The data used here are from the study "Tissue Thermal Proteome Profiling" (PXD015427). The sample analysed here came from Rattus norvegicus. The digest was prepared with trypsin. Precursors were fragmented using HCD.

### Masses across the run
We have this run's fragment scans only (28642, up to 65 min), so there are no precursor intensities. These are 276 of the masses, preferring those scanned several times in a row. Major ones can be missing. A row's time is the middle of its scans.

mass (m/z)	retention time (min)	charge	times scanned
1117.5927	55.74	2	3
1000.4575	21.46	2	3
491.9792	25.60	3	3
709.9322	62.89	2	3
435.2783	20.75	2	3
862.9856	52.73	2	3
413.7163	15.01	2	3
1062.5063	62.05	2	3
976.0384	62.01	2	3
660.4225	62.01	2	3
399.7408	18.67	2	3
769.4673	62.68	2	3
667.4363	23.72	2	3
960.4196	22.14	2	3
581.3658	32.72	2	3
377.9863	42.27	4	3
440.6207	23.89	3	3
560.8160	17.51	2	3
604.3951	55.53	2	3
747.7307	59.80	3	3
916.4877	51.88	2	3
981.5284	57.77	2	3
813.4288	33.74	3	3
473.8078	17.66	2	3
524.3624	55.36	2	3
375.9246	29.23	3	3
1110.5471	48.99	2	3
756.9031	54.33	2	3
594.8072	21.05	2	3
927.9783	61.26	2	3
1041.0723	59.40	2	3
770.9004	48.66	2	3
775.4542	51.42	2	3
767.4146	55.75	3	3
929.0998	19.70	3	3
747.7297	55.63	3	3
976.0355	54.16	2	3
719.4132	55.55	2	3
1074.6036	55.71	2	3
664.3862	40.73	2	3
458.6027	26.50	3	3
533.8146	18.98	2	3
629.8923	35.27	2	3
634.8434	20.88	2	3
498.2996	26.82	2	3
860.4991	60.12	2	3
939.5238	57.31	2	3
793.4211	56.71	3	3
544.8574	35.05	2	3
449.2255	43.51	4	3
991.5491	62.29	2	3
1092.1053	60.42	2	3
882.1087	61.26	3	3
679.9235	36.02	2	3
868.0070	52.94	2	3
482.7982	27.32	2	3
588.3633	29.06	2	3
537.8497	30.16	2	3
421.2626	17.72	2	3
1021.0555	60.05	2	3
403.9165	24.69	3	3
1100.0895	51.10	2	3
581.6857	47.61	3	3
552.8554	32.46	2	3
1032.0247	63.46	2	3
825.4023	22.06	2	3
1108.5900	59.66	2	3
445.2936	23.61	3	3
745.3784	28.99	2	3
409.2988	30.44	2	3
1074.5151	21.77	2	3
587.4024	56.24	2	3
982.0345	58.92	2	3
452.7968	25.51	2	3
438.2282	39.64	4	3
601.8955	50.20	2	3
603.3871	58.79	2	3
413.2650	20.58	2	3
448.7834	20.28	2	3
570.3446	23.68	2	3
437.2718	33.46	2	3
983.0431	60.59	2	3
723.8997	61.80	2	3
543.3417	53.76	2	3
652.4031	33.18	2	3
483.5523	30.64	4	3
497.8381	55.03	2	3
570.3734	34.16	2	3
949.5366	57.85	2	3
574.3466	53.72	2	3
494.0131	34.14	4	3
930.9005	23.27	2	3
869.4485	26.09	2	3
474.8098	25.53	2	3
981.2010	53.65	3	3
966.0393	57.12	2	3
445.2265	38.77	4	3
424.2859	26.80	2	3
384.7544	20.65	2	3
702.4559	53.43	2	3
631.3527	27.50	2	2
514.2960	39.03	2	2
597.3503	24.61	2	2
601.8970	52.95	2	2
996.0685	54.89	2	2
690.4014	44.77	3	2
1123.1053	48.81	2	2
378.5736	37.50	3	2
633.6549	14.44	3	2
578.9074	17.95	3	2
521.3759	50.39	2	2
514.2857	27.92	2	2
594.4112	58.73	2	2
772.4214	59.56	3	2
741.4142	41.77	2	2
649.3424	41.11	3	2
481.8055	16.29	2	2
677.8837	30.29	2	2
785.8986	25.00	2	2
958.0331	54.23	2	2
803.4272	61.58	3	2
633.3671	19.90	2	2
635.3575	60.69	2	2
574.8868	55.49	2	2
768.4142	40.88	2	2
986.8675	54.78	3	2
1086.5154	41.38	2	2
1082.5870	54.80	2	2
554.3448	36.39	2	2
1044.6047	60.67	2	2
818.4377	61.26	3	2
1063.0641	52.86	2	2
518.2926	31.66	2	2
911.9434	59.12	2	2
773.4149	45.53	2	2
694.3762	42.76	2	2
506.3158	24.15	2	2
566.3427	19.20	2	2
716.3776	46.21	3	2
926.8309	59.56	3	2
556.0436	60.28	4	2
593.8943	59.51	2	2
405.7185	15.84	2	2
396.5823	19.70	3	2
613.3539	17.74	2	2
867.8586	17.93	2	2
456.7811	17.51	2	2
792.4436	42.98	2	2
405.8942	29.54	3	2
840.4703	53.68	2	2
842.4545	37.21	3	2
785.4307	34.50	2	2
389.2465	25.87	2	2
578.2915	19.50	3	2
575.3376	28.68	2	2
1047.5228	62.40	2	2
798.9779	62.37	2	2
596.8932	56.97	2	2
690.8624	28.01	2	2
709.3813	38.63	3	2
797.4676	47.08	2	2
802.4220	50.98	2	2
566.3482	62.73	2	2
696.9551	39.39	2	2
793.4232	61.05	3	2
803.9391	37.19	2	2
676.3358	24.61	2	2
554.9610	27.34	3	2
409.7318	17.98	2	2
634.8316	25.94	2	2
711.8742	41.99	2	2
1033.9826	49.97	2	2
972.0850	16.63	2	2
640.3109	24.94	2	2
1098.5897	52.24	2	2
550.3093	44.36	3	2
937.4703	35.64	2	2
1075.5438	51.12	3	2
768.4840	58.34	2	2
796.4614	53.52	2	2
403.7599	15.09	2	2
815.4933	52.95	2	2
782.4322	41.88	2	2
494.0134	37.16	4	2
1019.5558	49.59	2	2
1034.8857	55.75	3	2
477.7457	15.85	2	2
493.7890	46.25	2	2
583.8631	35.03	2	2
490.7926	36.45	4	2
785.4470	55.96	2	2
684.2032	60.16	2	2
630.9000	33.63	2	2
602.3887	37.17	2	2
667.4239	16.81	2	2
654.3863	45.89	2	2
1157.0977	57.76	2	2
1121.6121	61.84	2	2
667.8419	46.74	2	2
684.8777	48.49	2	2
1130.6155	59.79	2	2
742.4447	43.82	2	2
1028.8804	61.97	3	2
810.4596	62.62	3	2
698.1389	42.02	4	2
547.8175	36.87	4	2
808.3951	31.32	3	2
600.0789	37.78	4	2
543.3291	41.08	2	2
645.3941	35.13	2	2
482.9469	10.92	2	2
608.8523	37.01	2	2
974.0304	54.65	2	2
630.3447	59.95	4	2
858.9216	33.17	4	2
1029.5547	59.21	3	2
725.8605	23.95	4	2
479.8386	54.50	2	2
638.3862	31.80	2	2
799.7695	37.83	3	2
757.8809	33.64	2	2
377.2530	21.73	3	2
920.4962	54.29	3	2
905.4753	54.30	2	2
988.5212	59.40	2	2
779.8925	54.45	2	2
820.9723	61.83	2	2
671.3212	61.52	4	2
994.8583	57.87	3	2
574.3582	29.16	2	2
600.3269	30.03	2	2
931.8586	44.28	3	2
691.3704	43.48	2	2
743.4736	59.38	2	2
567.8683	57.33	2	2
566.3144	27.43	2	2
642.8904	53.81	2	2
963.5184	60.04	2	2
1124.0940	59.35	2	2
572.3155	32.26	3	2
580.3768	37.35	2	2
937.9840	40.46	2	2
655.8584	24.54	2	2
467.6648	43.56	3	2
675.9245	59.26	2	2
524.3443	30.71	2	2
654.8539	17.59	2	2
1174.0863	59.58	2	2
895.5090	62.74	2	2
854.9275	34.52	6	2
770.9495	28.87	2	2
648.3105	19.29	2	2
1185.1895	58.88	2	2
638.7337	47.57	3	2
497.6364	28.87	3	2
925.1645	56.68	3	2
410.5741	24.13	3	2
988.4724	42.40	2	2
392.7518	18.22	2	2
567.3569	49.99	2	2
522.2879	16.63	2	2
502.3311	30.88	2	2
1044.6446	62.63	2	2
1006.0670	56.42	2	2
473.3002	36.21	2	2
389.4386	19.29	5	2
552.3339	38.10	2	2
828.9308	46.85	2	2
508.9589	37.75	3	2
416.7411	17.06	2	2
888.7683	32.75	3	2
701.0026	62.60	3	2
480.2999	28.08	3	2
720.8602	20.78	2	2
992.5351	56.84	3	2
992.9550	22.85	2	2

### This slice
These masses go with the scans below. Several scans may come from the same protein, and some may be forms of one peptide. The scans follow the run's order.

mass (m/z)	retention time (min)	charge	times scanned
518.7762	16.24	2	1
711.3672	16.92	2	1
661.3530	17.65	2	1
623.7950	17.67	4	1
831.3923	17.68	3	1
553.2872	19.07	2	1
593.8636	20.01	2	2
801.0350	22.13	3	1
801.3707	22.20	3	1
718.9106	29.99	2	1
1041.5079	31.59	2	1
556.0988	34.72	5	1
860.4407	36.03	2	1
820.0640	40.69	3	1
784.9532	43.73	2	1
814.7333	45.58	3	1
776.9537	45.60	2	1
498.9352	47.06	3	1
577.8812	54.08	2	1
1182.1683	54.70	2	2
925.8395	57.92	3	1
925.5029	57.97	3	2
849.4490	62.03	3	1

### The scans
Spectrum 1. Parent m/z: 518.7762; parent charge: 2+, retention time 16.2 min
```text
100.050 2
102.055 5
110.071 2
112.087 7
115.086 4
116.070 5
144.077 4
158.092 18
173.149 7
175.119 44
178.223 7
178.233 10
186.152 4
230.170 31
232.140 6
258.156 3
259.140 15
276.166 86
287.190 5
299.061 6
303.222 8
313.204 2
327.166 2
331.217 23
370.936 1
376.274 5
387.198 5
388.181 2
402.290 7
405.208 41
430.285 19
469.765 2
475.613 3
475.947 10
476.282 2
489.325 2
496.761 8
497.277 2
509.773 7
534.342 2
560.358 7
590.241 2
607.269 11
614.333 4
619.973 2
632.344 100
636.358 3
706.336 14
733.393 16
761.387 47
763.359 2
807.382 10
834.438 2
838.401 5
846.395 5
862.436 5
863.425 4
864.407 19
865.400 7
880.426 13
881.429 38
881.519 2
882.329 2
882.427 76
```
Annotated peaks:
102.06	imm E
112.09	imm R-NH3
158.09	y1-NH3
175.12	y1
230.17	cleaved tag
258.16	y2-H2O
259.14	y2-NH3
276.17	y2
303.22	a1
331.22	b1
387.20	y3-H2O
388.18	y3-NH3
402.29	a2
405.21	y3
430.29	b2
489.33	a3
509.77	parent-H2O²⁺
590.24	y5-NH3
607.27	y5
614.33	b4-H2O
632.34	b4
706.34	y6
733.39	a5
761.39	b5
834.44	a6
862.44	b6
Proposed sequence: (+229.16)-TVSDETR
Posterior probability: 95%
Protein: Serine/threonine-protein phosphatase 2A 56 kDa regulatory subunit (Ppp2r5c, A0A8I6A0C3)

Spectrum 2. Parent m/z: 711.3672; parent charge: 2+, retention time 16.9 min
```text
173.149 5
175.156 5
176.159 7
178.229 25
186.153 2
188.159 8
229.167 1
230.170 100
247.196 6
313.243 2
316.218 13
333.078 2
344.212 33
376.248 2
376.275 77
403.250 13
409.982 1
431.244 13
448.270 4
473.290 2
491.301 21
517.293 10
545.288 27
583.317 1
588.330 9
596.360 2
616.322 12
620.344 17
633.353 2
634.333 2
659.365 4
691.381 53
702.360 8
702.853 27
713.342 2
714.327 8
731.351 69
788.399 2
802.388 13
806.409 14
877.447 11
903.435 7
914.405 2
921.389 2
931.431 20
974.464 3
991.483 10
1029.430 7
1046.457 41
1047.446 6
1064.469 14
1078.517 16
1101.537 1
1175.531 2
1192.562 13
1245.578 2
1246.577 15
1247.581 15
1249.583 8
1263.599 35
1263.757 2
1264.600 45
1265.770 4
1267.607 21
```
Annotated peaks:
230.17	cleaved tag
316.22	a1
344.21	b1
376.28	y1
403.25	a2
431.24	b2
473.29	y2-H2O
491.30	y2
517.29	a3
545.29	b3
588.33	a4
616.32	b4
620.34	y3
691.38	y4
702.36	parent-H2O²⁺
702.85	parent-NH3²⁺
713.34	b5-H2O
714.33	b5-NH3
731.35	b5
788.40	y5-H2O
802.39	b6
806.41	y5
877.45	y6
903.44	a7
914.41	b7-NH3
931.43	b7
974.46	y7-NH3
991.48	y7
1029.43	b8-NH3
1046.46	b8
1078.52	y8
Proposed sequence: (+229.16)-NSNADAEDK(+229.16)
Posterior probability: 99%
Protein: Polyglutamine-binding protein 1 (Pqbp1, Q6PCT5)

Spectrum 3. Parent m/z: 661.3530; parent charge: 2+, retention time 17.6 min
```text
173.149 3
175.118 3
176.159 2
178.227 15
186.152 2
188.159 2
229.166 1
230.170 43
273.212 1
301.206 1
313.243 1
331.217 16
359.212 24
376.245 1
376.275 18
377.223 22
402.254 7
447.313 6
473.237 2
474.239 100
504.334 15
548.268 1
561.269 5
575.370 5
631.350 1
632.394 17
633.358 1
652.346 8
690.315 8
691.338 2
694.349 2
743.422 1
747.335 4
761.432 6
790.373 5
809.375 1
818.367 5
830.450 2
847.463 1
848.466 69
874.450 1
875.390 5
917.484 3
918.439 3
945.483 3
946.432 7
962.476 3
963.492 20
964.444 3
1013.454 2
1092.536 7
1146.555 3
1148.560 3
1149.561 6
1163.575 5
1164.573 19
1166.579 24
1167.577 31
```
Annotated peaks:
230.17	cleaved tag
331.22	a1
359.21	b1
376.28	y1
447.31	y2
474.24	b2
504.33	y3
561.27	b3
575.37	y4
632.39	y5
652.35	parent-H2O²⁺
690.32	b4
743.42	y6-H2O
747.34	b5
761.43	y6
790.37	a6
818.37	b6
830.45	y7-H2O
848.47	y7
875.39	b7
918.44	a8
945.48	y8-H2O
946.43	b8
963.49	y8
Proposed sequence: (+229.16)-EN(+0.98)SEGAGAK(+229.16)
Posterior probability: 99%
Protein: Prefoldin subunit 2 (Pfdn2, B0BN18)

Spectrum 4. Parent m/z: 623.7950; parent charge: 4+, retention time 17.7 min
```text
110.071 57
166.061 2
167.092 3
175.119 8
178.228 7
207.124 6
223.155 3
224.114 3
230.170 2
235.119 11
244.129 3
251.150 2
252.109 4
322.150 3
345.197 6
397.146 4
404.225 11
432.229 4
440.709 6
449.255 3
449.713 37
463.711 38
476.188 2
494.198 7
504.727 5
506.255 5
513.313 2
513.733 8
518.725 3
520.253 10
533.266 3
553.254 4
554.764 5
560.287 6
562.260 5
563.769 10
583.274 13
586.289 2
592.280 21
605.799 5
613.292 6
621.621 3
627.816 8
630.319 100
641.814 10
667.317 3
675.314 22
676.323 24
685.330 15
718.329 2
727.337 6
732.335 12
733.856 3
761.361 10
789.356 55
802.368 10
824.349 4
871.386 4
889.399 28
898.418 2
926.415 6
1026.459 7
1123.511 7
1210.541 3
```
Annotated peaks:
110.07	imm H
175.12	y1
207.12	internal PH-CO
223.16	internal HL-CO
230.17	cleaved tag
235.12	internal PH
244.13	internal SGV
251.15	internal HL
252.11	internal GGH
322.15	internal SPH
345.20	b1
397.15	internal HSGD
404.23	y3
432.23	b2
463.71	b7²⁺
494.20	internal PHSGD
504.73	y9-H2O²⁺
513.73	y9²⁺
520.25	b8²⁺
533.27	y4
553.25	y10-H2O²⁺
554.76	b9-H2O²⁺
560.29	b3
562.26	y10²⁺
563.77	b9²⁺
583.27	b16³⁺
592.28	b10²⁺
613.29	y5-NH3
621.62	b17³⁺
630.32	y5
641.81	b11²⁺
675.31	b4
676.32	b12-H2O²⁺
685.33	b12²⁺
718.33	y14-H2O²⁺
727.34	y14²⁺
732.34	b5
733.86	b13²⁺
761.36	a6
789.36	b6
802.37	y7
871.39	y8-H2O
889.40	y8
898.42	a7
926.42	b7
1026.46	y9
1123.51	y10
1210.54	y11
Proposed sequence: (+229.16)-DSQDGGHLSGVSPHSGDPETQR
Posterior probability: 99%
Protein: Mitochondrial nucleoid associated protein 1 (Mtnap1, A0A8I6ADE6)

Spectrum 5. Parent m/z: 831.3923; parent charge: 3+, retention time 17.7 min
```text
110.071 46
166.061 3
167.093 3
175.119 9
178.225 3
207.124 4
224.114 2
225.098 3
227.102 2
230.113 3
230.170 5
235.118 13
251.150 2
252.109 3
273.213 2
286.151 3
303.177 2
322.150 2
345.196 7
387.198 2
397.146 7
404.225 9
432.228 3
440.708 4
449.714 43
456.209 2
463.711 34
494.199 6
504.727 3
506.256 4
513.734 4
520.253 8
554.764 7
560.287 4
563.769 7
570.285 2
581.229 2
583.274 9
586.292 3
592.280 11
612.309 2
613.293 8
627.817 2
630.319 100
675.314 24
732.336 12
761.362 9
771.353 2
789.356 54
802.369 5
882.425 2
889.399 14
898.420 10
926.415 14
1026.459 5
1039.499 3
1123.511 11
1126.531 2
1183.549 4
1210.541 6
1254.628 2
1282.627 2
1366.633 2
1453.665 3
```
The same neutral mass as scan 4, at another charge and at about the same time. The peaks in common include that scan's y3, y5, y7, y8, y9, y9²⁺, y10 and y11.
Annotated peaks:
110.07	imm H
175.12	y1
207.12	internal PH-CO
225.10	internal HS
227.10	internal PE
230.11	internal TQ
230.17	cleaved tag
235.12	internal PH
251.15	internal HL
252.11	internal GGH
286.15	y2-NH3
303.18	y2
322.15	internal SPH
345.20	b1
387.20	y3-NH3
397.15	internal HSGD
404.23	y3
432.23	b2
456.21	internal PETQ
463.71	b7²⁺
494.20	internal PHSGD
504.73	y9-H2O²⁺
513.73	y9²⁺
520.25	b8²⁺
554.76	b9-H2O²⁺
560.29	b3
563.77	b9²⁺
583.27	b10-H2O²⁺
592.28	b10²⁺
612.31	y5-H2O
613.29	y5-NH3
630.32	y5
675.31	b4
732.34	b5
761.36	a6
771.35	b6-H2O
789.36	b6
802.37	y7
889.40	y8
898.42	a7
926.42	b7
1026.46	y9
1039.50	b8
1123.51	y10
1126.53	b9
1183.55	b10
1210.54	y11
1254.63	a11
1282.63	b11
1366.63	y13
1453.67	y14
Proposed sequence: (+229.16)-DSQDGGHLSGVSPHSGDPETQR
Posterior probability: 99%
Protein: Mitochondrial nucleoid associated protein 1 (Mtnap1, A0A8I6ADE6)

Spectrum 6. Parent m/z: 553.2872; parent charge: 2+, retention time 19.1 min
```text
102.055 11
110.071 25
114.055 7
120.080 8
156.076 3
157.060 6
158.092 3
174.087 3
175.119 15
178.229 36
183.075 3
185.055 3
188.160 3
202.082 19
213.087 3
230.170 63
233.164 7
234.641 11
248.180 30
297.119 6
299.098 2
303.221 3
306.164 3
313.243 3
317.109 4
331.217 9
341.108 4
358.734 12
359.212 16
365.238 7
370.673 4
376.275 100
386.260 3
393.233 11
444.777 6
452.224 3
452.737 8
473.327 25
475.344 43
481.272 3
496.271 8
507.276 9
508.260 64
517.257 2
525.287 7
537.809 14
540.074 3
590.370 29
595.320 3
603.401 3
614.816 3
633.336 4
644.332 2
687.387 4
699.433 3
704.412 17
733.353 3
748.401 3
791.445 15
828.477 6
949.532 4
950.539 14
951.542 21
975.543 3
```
Annotated peaks:
114.06	b1
183.08	b2-H2O
230.17	cleaved tag
297.12	b3-H2O
299.10	internal SND-H2O
317.11	internal SND
376.28	y1
475.34	y2
590.37	y3
687.39	y4-NH3
704.41	y4
791.45	y5
Proposed sequence: (+42.01)-ASNSNDVK(+229.16)
Posterior probability: 99%
Protein: Isoform 2 of cAMP-dependent protein kinase catalytic subunit alpha (Prkaca, P27791-2)

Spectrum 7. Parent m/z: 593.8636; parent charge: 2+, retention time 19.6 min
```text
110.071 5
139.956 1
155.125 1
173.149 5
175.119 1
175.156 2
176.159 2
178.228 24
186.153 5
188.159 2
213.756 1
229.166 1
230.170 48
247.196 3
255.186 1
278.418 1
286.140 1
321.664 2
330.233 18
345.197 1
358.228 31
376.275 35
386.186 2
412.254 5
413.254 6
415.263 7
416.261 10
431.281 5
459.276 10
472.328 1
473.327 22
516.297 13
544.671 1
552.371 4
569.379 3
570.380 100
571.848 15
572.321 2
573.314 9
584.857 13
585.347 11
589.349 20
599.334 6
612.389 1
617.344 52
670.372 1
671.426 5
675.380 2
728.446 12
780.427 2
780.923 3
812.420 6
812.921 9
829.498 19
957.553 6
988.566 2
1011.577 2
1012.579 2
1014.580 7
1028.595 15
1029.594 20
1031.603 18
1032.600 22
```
Annotated peaks:
230.17	cleaved tag
330.23	a1
358.23	b1
376.28	y1
431.28	a2
459.28	b2
473.33	y2
516.30	b3
552.37	y3-H2O
570.38	y3
584.86	parent-H2O²⁺
585.35	parent-NH3²⁺
589.35	a4
599.33	b4-H2O
617.34	b4
671.43	y4
728.45	y5
829.50	y6
Proposed sequence: (+229.16)-QTGTPPK(+229.16)
Posterior probability: 99%
Protein: Prenylcysteine oxidase 1 (Pcyox1, Q99ML5)

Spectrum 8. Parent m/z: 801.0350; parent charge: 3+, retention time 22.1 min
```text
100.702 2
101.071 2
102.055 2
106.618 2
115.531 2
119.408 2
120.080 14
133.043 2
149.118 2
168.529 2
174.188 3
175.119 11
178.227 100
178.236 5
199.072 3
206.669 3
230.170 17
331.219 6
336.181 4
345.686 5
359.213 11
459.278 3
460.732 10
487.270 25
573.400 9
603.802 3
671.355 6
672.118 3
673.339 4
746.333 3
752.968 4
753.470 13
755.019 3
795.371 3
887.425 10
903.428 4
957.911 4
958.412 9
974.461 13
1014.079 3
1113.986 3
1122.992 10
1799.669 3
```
Annotated peaks:
101.07	imm Q
102.06	imm E
120.08	imm F
133.04	imm C(cam)
175.12	y1
230.17	cleaved tag
331.22	y2
345.69	y6²⁺
359.21	b1
459.28	a2
460.73	y8²⁺
487.27	b2
671.36	b4
673.34	y6-NH3
887.43	b6
903.43	y8-NH3
957.91	y17²⁺
974.46	b7
1113.99	b18²⁺
Proposed sequence: (+229.16)-EQPSSESFC(+57.02)AETETGSNRR
Posterior probability: 99%
Protein: Uncharacterized protein CXorf49 homolog (Q3KR64)

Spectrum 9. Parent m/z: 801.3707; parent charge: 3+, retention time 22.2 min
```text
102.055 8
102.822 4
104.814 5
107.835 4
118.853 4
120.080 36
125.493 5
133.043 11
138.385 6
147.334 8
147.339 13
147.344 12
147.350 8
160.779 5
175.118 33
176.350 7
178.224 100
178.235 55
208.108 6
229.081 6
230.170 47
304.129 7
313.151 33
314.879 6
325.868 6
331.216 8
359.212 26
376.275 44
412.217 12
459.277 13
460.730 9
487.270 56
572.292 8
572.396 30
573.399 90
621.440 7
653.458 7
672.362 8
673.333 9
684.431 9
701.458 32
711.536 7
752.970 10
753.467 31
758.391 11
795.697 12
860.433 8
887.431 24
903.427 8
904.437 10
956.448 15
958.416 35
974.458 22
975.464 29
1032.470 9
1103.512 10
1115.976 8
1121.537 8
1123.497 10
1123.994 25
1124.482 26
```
Annotated peaks:
102.06	imm E
120.08	imm F
133.04	imm C(cam)
175.12	y1
230.17	cleaved tag
313.15	internal QPS
331.22	y2
359.21	b1
459.28	a2
460.73	y8²⁺
487.27	b2
572.29	y5-NH3
672.36	y6-H2O
673.33	y6-NH3
758.39	b5
887.43	b6
903.43	y8-NH3
904.44	y8-NH3 iso1
956.45	b7-H2O
974.46	b7
975.46	b7 iso1
1032.47	y9-NH3
1103.51	b8-H2O
1121.54	b8
Proposed sequence: (+229.16)-EQPSSESFC(+57.02)AETETGSNRR selected as M+1
Posterior probability: 99%
Protein: Uncharacterized protein CXorf49 homolog (Q3KR64)

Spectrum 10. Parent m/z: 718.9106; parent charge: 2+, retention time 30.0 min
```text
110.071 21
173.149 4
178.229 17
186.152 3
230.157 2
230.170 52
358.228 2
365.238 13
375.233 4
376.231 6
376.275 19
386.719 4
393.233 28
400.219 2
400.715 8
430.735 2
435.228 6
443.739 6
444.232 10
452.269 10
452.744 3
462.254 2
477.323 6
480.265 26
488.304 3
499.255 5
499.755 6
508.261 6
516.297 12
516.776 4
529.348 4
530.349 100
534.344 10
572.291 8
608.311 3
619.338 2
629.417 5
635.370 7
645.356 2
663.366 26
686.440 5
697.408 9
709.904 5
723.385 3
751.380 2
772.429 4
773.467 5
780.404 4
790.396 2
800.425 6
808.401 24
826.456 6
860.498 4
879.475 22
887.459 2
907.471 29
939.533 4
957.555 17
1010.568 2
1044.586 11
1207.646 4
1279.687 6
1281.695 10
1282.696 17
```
Annotated peaks:
230.17	cleaved tag
365.24	a1
376.28	y1
393.23	b1
452.27	a2
462.25	b2-H2O
480.27	b2
530.35	y3
629.42	y4
686.44	y5
709.90	parent-H2O²⁺
723.39	a5
751.38	b5
773.47	y6
780.40	a6
790.40	b6-H2O
808.40	b6
860.50	y7
879.48	a7
907.47	b7
957.56	y8
1044.59	y9
Proposed sequence: (+229.16)-YSPSSGVPGK(+229.16)
Posterior probability: 99%
Protein: Tetratricopeptide repeat protein 39B (Ttc39b, D3ZC96)

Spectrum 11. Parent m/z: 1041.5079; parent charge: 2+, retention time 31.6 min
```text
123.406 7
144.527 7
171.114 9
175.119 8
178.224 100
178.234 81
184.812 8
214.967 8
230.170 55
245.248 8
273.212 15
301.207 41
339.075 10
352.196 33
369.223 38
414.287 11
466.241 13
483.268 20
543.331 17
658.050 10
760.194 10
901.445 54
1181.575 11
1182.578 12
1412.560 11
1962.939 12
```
Annotated peaks:
175.12	y1
230.17	cleaved tag
273.21	a1
301.21	b1
352.20	y3-NH3
369.22	y3
414.29	b2
466.24	y4-NH3
483.27	y4
543.33	b3
901.45	b6
1181.58	y10
1182.58	y10 iso1
Proposed sequence: (+229.16)-ALENEDIC(+57.02)QAPENPPR
Posterior probability: 90%
Protein: Uncharacterized protein C12orf71 homolog (Q66H53)

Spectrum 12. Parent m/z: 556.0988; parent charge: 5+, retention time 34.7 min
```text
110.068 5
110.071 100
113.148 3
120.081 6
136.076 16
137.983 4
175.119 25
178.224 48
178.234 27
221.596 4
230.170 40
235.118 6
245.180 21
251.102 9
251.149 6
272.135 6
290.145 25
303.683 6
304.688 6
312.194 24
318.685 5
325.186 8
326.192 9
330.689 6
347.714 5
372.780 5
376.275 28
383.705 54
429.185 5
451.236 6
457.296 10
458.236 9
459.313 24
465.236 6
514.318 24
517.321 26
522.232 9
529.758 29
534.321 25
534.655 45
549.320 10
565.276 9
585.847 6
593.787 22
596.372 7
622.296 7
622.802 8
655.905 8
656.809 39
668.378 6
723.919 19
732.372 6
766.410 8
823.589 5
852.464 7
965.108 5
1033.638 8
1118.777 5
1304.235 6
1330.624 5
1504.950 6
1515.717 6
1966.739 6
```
Annotated peaks:
110.07	imm H
136.08	imm Y
230.17	cleaved tag
235.12	internal HP
251.15	internal IH
325.19	internal PLN
326.19	b4²⁺
330.69	y3²⁺
376.28	y1
383.71	b5²⁺
457.30	b2
459.31	y2-CH4SO
465.24	b6²⁺
514.32	b3
517.32	y7-CH4SO²⁺
529.76	b7²⁺
549.32	y7²⁺
565.28	b8²⁺
593.79	b9²⁺
596.37	y3-CH4SO
622.30	b10²⁺
622.80	b10²⁺ iso1
656.81	b11-H2O²⁺
723.92	y10²⁺
766.41	b5
1033.64	y7-CH4SO
1330.62	b11
Proposed sequence: (+229.16)-VQGHDYEAGGSVIHPLNLHM(+15.99)K(+229.16)
Posterior probability: 99%
Protein: Prenylcysteine oxidase 1 (Pcyox1, Q99ML5)

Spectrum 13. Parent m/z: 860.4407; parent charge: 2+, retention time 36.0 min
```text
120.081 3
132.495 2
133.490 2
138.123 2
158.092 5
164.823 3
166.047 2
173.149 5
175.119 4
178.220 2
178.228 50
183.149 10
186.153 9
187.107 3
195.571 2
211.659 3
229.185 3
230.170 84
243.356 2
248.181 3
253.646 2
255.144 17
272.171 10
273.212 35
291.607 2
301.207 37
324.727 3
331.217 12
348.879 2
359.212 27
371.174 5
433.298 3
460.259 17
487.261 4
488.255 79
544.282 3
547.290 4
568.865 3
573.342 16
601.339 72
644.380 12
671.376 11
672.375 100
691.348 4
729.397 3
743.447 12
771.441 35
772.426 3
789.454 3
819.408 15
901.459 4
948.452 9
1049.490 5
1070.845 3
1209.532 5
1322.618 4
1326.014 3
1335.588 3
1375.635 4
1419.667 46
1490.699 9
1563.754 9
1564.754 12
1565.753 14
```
Annotated peaks:
120.08	imm F
158.09	y1-NH3
175.12	y1
230.17	cleaved tag
255.14	y2-NH3
272.17	y2
273.21	a1
301.21	b1
371.17	internal PLC(+57.02)
487.26	y5
544.28	y6
671.38	b4
691.35	y7
772.43	b5
819.41	y8
901.46	b6
948.45	y9
1049.49	y10
1209.53	y11
1322.62	y12
1419.67	y13
Proposed sequence: (+229.16)-APLC(+57.02)TEQFGSGAPR
Posterior probability: 99%
Protein: RUS family member 1 (Rusf1, Q499P8)

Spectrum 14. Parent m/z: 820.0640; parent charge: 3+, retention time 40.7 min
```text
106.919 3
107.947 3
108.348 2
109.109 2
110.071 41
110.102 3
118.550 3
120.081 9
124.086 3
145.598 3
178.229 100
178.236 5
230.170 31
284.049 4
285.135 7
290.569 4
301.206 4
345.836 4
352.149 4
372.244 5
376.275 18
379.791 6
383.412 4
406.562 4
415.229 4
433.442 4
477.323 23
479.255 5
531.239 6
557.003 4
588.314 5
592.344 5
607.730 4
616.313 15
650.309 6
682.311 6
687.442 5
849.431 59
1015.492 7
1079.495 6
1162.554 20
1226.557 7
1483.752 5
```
Annotated peaks:
110.07	imm H
120.08	imm F
230.17	cleaved tag
285.14	internal FH
376.28	y1
477.32	y2
588.31	a4
592.34	y3
616.31	b4
682.31	b11²⁺
849.43	y5
1015.49	b9-CH4SO
1079.50	b9
1162.55	b10-CH4SO
1226.56	b10
Proposed sequence: (+229.16)-SPSDM(+15.99)ATSGFHFVPC(+57.02)DTK(+229.16)
Posterior probability: 90%
Protein: Tetratricopeptide repeat protein 39B (Ttc39b, D3ZC96)

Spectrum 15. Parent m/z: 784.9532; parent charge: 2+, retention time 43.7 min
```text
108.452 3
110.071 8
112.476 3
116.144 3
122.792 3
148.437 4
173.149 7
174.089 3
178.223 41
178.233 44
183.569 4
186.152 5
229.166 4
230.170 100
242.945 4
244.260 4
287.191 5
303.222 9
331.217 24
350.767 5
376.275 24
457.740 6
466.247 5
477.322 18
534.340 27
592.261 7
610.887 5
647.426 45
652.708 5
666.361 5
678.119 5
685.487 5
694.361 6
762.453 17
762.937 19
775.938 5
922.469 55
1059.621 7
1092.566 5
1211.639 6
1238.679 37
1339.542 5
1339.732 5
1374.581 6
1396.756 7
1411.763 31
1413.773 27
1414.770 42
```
Annotated peaks:
230.17	cleaved tag
303.22	a1
331.22	b1
376.28	y1
477.32	y2
534.34	y3
647.43	y4
666.36	a4
694.36	b4
762.45	y5
775.94	parent-H2O²⁺
922.47	b6
1092.57	b8
1238.68	y9
Proposed sequence: (+229.16)-TYP(+15.99)SLDLGTK(+229.16)
Posterior probability: 50%
Protein: RCG54846 (rCG_54846, A6IJ46), if the peptide is right

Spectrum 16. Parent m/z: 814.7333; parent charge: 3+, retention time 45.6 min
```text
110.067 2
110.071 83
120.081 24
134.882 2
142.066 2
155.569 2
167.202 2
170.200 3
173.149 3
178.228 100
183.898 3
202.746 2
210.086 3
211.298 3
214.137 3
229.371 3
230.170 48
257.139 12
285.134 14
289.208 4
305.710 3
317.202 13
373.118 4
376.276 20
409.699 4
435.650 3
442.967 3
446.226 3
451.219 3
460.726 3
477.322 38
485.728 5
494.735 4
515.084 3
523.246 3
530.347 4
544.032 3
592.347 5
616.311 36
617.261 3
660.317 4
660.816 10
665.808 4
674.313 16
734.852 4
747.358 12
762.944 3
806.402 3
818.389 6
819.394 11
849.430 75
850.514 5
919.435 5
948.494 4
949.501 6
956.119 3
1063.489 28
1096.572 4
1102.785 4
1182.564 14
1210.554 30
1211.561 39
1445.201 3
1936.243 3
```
Compared with scan 14, this peptide measures about 15.99 Da lighter. The peaks in common include that scan's b4, y1, y2, y3 and y5. Moved by the same mass, divided by the ion's charge: that scan's b9 to 1063.49, b10 to 1210.55, b11²⁺ to 674.31.
Annotated peaks:
110.07	imm H
120.08	imm F
230.17	cleaved tag
257.14	internal FH-CO
285.13	internal FH
289.21	a1
317.20	b1
373.12	internal PC(+57.02)D
376.28	y1
477.32	y2
592.35	y3
616.31	b4
674.31	b11²⁺
747.36	b5
818.39	b6
849.43	y5
919.44	b7
948.49	y6
1063.49	b9
1182.56	a10
1210.55	b10
1211.56	b10 iso1
Proposed sequence: (+229.16)-SPSDMATSGFHFVPC(+57.02)DTK(+229.16)
Posterior probability: 99%
Protein: Tetratricopeptide repeat protein 39B (Ttc39b, D3ZC96)

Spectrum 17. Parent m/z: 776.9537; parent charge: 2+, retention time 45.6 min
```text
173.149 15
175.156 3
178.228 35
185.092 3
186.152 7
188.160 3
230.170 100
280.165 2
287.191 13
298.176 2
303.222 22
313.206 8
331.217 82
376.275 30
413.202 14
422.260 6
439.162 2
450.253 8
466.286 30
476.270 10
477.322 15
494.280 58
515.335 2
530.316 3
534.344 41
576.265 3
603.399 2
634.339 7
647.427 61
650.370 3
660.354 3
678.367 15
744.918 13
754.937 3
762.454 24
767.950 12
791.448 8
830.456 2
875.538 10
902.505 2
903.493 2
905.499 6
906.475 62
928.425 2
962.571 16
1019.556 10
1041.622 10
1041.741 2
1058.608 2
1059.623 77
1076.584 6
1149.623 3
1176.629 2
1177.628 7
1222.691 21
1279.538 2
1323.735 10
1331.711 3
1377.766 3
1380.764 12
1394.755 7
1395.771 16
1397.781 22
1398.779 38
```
Annotated peaks:
185.09	internal PS
230.17	cleaved tag
280.17	internal PSL-H2O
298.18	internal PSL
303.22	a1
331.22	b1
376.28	y1
413.20	internal PSLD
466.29	a2
476.27	b2-H2O
477.32	y2
494.28	b2
530.32	y8²⁺
534.34	y3
647.43	y4
650.37	a4
660.35	b4-H2O
678.37	b4
762.45	y5
767.95	parent-H2O²⁺
791.45	b5
875.54	y6
906.48	b6
962.57	y7
1019.56	b7
1059.62	y8
1076.58	b8
1177.63	b9
1222.69	y9
Proposed sequence: (+229.16)-TYPSLDLGTK(+229.16)
Posterior probability: 99%
Protein: RCG54846 (rCG_54846, A6IJ46)

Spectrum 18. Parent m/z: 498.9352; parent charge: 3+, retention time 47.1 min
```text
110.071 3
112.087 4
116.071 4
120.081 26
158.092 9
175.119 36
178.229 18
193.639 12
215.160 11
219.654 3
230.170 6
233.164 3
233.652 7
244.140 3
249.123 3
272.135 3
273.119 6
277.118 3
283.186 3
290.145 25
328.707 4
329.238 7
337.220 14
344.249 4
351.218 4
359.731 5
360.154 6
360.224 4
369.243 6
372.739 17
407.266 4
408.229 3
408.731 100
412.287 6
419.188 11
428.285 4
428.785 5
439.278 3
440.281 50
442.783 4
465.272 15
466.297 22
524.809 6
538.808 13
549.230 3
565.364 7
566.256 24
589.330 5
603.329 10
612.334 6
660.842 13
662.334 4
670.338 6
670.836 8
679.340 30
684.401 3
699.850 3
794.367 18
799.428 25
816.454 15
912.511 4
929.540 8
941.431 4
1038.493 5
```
Annotated peaks:
112.09	imm R-NH3
120.08	imm F
158.09	y1-NH3
175.12	y1
230.17	cleaved tag
272.14	y2-H2O
273.12	y2-NH3
290.15	y2
419.19	y3
549.23	y4-NH3
566.26	y4
679.34	y5
799.43	b5-NH3
816.45	b5
912.51	b6-NH3
929.54	b6
Proposed sequence: (+229.16)-QPLM(+15.99)TIFEDR
Posterior probability: 90%
Protein: Rho-GAP domain-containing protein (AABR07009260.1, A0A0G2JUU1)

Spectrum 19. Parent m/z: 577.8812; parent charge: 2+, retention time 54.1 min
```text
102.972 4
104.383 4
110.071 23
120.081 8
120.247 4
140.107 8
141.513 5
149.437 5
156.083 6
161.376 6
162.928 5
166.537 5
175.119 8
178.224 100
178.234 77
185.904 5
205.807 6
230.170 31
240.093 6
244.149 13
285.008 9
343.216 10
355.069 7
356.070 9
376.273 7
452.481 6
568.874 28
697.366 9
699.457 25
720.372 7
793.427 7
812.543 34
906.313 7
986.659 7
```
Annotated peaks: nothing assigned
Proposed sequence: not identified

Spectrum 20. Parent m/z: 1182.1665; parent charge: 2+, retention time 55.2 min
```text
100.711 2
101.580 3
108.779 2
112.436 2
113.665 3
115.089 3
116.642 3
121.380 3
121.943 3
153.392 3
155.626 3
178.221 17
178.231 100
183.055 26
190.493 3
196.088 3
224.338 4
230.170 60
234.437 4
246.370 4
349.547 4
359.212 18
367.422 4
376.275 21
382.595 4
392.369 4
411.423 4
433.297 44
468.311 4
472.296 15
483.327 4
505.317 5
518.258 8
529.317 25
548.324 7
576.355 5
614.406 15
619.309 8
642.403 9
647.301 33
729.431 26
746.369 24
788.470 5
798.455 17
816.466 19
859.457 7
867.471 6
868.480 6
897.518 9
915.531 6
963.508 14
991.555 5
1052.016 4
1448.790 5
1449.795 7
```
Annotated peaks:
230.17	cleaved tag
359.21	b1
376.28	y1
433.30	y2
472.30	b2
529.32	b3
548.32	y3
614.41	a4
642.40	b4
729.43	b5
788.47	a6
798.46	b6-H2O
816.47	b6
867.47	y6
868.48	y6 iso1
897.52	b7-H2O
915.53	b7
1448.79	y13
1449.80	y13 iso1
Proposed sequence: (+229.16)-ELGLSSVPASGGLVGVYN(+0.98)GK(+229.16)
Posterior probability: 99%
Protein: Prenylcysteine oxidase 1 (Pcyox1, Q99ML5)

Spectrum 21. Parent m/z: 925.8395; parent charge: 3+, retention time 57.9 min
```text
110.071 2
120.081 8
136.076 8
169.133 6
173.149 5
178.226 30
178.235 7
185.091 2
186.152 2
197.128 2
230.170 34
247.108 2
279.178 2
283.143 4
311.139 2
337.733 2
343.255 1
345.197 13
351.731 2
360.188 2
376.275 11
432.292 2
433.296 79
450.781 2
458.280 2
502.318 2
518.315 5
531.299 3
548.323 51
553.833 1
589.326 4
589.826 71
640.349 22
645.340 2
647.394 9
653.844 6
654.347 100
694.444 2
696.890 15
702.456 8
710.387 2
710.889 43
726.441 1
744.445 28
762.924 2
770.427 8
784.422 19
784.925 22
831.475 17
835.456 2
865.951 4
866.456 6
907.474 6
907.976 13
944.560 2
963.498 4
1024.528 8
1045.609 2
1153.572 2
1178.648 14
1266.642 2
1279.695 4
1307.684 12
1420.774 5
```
Annotated peaks:
120.08	imm F
136.08	imm Y
169.13	internal PV-CO
185.09	internal SP
197.13	internal PV
230.17	cleaved tag
283.14	internal FY-CO
311.14	internal FY
345.20	b1
351.73	b2²⁺
376.28	y1
433.30	y2
450.78	b4²⁺
531.30	y3-NH3
548.32	y3
589.83	b6²⁺
645.34	b7-H2O²⁺
647.39	y4
654.35	b7²⁺
702.46	b2
710.89	b8²⁺
744.45	y5
784.42	b9²⁺
784.93	b9²⁺ iso1
831.48	y6
865.95	b10²⁺
866.46	b10²⁺ iso1
907.47	b11-H2O²⁺
907.98	b11-H2O²⁺ iso1
944.56	y7
1045.61	y8
1178.65	b6
1279.70	a7
1307.68	b7
1420.77	b8
Proposed sequence: (+229.16)-DK(+229.16)PTYDEIFYTLSPVN(+0.98)GK(+229.16)
Posterior probability: 99%
Protein: EH domain-containing protein 1 (Ehd1, Q641Z6)

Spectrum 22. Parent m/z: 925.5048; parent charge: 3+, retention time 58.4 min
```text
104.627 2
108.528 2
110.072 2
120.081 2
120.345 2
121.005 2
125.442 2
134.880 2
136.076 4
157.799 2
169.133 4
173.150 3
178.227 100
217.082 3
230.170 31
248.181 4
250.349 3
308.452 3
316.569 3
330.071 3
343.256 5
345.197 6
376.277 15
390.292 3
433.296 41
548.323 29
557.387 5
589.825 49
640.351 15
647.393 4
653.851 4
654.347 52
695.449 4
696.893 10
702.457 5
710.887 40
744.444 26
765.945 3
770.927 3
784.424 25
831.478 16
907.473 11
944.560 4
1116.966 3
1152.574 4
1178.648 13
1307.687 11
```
Compared with scan 21, this peptide measures about 1.00 Da lighter. The peaks in common include scan 21's b6, b6²⁺, b7, b7²⁺, b8²⁺, b9²⁺, y1 and y2.
Annotated peaks:
120.08	imm F
136.08	imm Y
230.17	cleaved tag
345.20	b1
376.28	y1
433.30	y2
589.83	b6²⁺
654.35	b7²⁺
702.46	b2
710.89	b8²⁺
784.42	b9²⁺
907.47	b11-H2O²⁺
1178.65	b6
1307.69	b7
Proposed sequence: (+229.16)-DK(+229.16)PTYDEIFYTLSPVNGK(+229.16)
Posterior probability: 90%
Protein: EH domain-containing protein 1 (Ehd1, Q641Z6)

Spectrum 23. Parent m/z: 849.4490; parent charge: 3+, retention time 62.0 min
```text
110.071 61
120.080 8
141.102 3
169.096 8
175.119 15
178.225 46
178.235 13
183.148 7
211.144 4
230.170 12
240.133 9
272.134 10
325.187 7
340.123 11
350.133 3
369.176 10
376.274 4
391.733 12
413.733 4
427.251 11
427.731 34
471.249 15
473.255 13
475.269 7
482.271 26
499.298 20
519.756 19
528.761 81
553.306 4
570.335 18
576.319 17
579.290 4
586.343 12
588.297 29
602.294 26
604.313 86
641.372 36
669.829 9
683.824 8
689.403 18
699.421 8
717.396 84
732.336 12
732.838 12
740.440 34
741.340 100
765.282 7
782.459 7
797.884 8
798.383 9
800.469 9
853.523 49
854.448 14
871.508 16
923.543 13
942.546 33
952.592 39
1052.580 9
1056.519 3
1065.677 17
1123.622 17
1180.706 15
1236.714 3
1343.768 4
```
Annotated peaks:
110.07	imm H
120.08	imm F
141.10	internal AP-CO
169.10	internal AP
175.12	y1
183.15	internal PL-CO
211.14	internal PL
230.17	cleaved tag
240.13	internal AAP
272.13	y2-NH3
325.19	internal PLN
340.12	internal HSD
350.13	internal SDF
427.73	b6²⁺
471.25	b7²⁺
475.27	b3
482.27	y4-NH3
499.30	y4
519.76	b8-H2O²⁺
528.76	b8²⁺
553.31	y5-NH3
570.34	y5
576.32	a4
602.29	b9²⁺
604.31	b4
641.37	y6
683.82	b10²⁺
689.40	a5
717.40	b5
732.34	b11-H2O²⁺
732.84	b11-H2O²⁺ iso1
740.44	y7
741.34	b11²⁺
797.88	b12²⁺
798.38	b12²⁺ iso1
853.52	y8
854.45	b6
952.59	y9
1056.52	b8
1065.68	y10
1180.71	y11
1343.77	y12
Proposed sequence: (+229.16)-TGSEIHSDFYDIVLVAAPLNR
Posterior probability: 90%
Protein: Prenylcysteine oxidase 1 (Pcyox1, Q99ML5)

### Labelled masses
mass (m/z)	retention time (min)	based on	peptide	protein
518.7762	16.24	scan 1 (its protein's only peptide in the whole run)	(+229.16)-TVSDETR	Ppp2r5c (rests on one peptide)
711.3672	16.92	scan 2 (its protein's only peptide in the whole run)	(+229.16)-NSNADAEDK(+229.16)	Pqbp1 (rests on one peptide)
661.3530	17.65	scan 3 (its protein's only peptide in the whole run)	(+229.16)-EN(+0.98)SEGAGAK(+229.16)	Pfdn2 (rests on one peptide)
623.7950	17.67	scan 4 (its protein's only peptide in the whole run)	(+229.16)-DSQDGGHLSGVSPHSGDPETQR	Mtnap1 (rests on one peptide)
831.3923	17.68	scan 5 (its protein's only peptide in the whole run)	(+229.16)-DSQDGGHLSGVSPHSGDPETQR	Mtnap1 (rests on one peptide)
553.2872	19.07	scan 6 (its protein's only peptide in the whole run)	(+42.01)-ASNSNDVK(+229.16)	Prkaca (rests on one peptide)
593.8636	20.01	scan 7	(+229.16)-QTGTPPK(+229.16)	Pcyox1
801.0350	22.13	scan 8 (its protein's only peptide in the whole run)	(+229.16)-EQPSSESFC(+57.02)AETETGSNRR	Uncharacterized protein CXorf49 homolog (Q3KR64) (rests on one peptide)
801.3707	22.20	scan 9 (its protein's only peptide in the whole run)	(+229.16)-EQPSSESFC(+57.02)AETETGSNRR selected as M+1	Uncharacterized protein CXorf49 homolog (Q3KR64) (rests on one peptide)
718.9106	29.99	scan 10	(+229.16)-YSPSSGVPGK(+229.16)	Ttc39b
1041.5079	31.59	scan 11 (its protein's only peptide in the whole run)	(+229.16)-ALENEDIC(+57.02)QAPENPPR	Uncharacterized protein C12orf71 homolog (Q66H53) (rests on one peptide)
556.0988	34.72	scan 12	(+229.16)-VQGHDYEAGGSVIHPLNLHM(+15.99)K(+229.16)	Pcyox1
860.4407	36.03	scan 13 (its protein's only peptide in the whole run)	(+229.16)-APLC(+57.02)TEQFGSGAPR	Rusf1 (rests on one peptide)
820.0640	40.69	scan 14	(+229.16)-SPSDM(+15.99)ATSGFHFVPC(+57.02)DTK(+229.16)	Ttc39b
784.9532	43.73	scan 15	(+229.16)-TYP(+15.99)SLDLGTK(+229.16) (uncertain)	RCG54846 (A6IJ46), if the peptide is right
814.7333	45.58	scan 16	(+229.16)-SPSDMATSGFHFVPC(+57.02)DTK(+229.16)	Ttc39b
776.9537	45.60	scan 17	(+229.16)-TYPSLDLGTK(+229.16)	RCG54846 (A6IJ46)
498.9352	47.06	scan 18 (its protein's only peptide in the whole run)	(+229.16)-QPLM(+15.99)TIFEDR	Rho-GAP domain-containing protein (A0A0G2JUU1) (rests on one peptide)
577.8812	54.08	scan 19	unassigned	-
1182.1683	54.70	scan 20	(+229.16)-ELGLSSVPASGGLVGVYN(+0.98)GK(+229.16)	Pcyox1
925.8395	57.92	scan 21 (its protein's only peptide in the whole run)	(+229.16)-DK(+229.16)PTYDEIFYTLSPVN(+0.98)GK(+229.16)	Ehd1 (rests on one peptide)
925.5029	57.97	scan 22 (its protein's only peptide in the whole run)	(+229.16)-DK(+229.16)PTYDEIFYTLSPVNGK(+229.16)	Ehd1 (rests on one peptide)
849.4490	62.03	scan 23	(+229.16)-TGSEIHSDFYDIVLVAAPLNR	Pcyox1

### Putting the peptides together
- Scans 7, 12, 20 and 23: 4 peptides of Prenylcysteine oxidase 1 (Pcyox1, Q99ML5). These scans cover residues 80-100, 105-124, 284-290 and 298-318 of its 504 residues.
- Scans 10, 14 and 16: 2 peptides of Tetratricopeptide repeat protein 39B (Ttc39b, D3ZC96). These scans cover residues 27-44 and 458-467 of its 617 residues.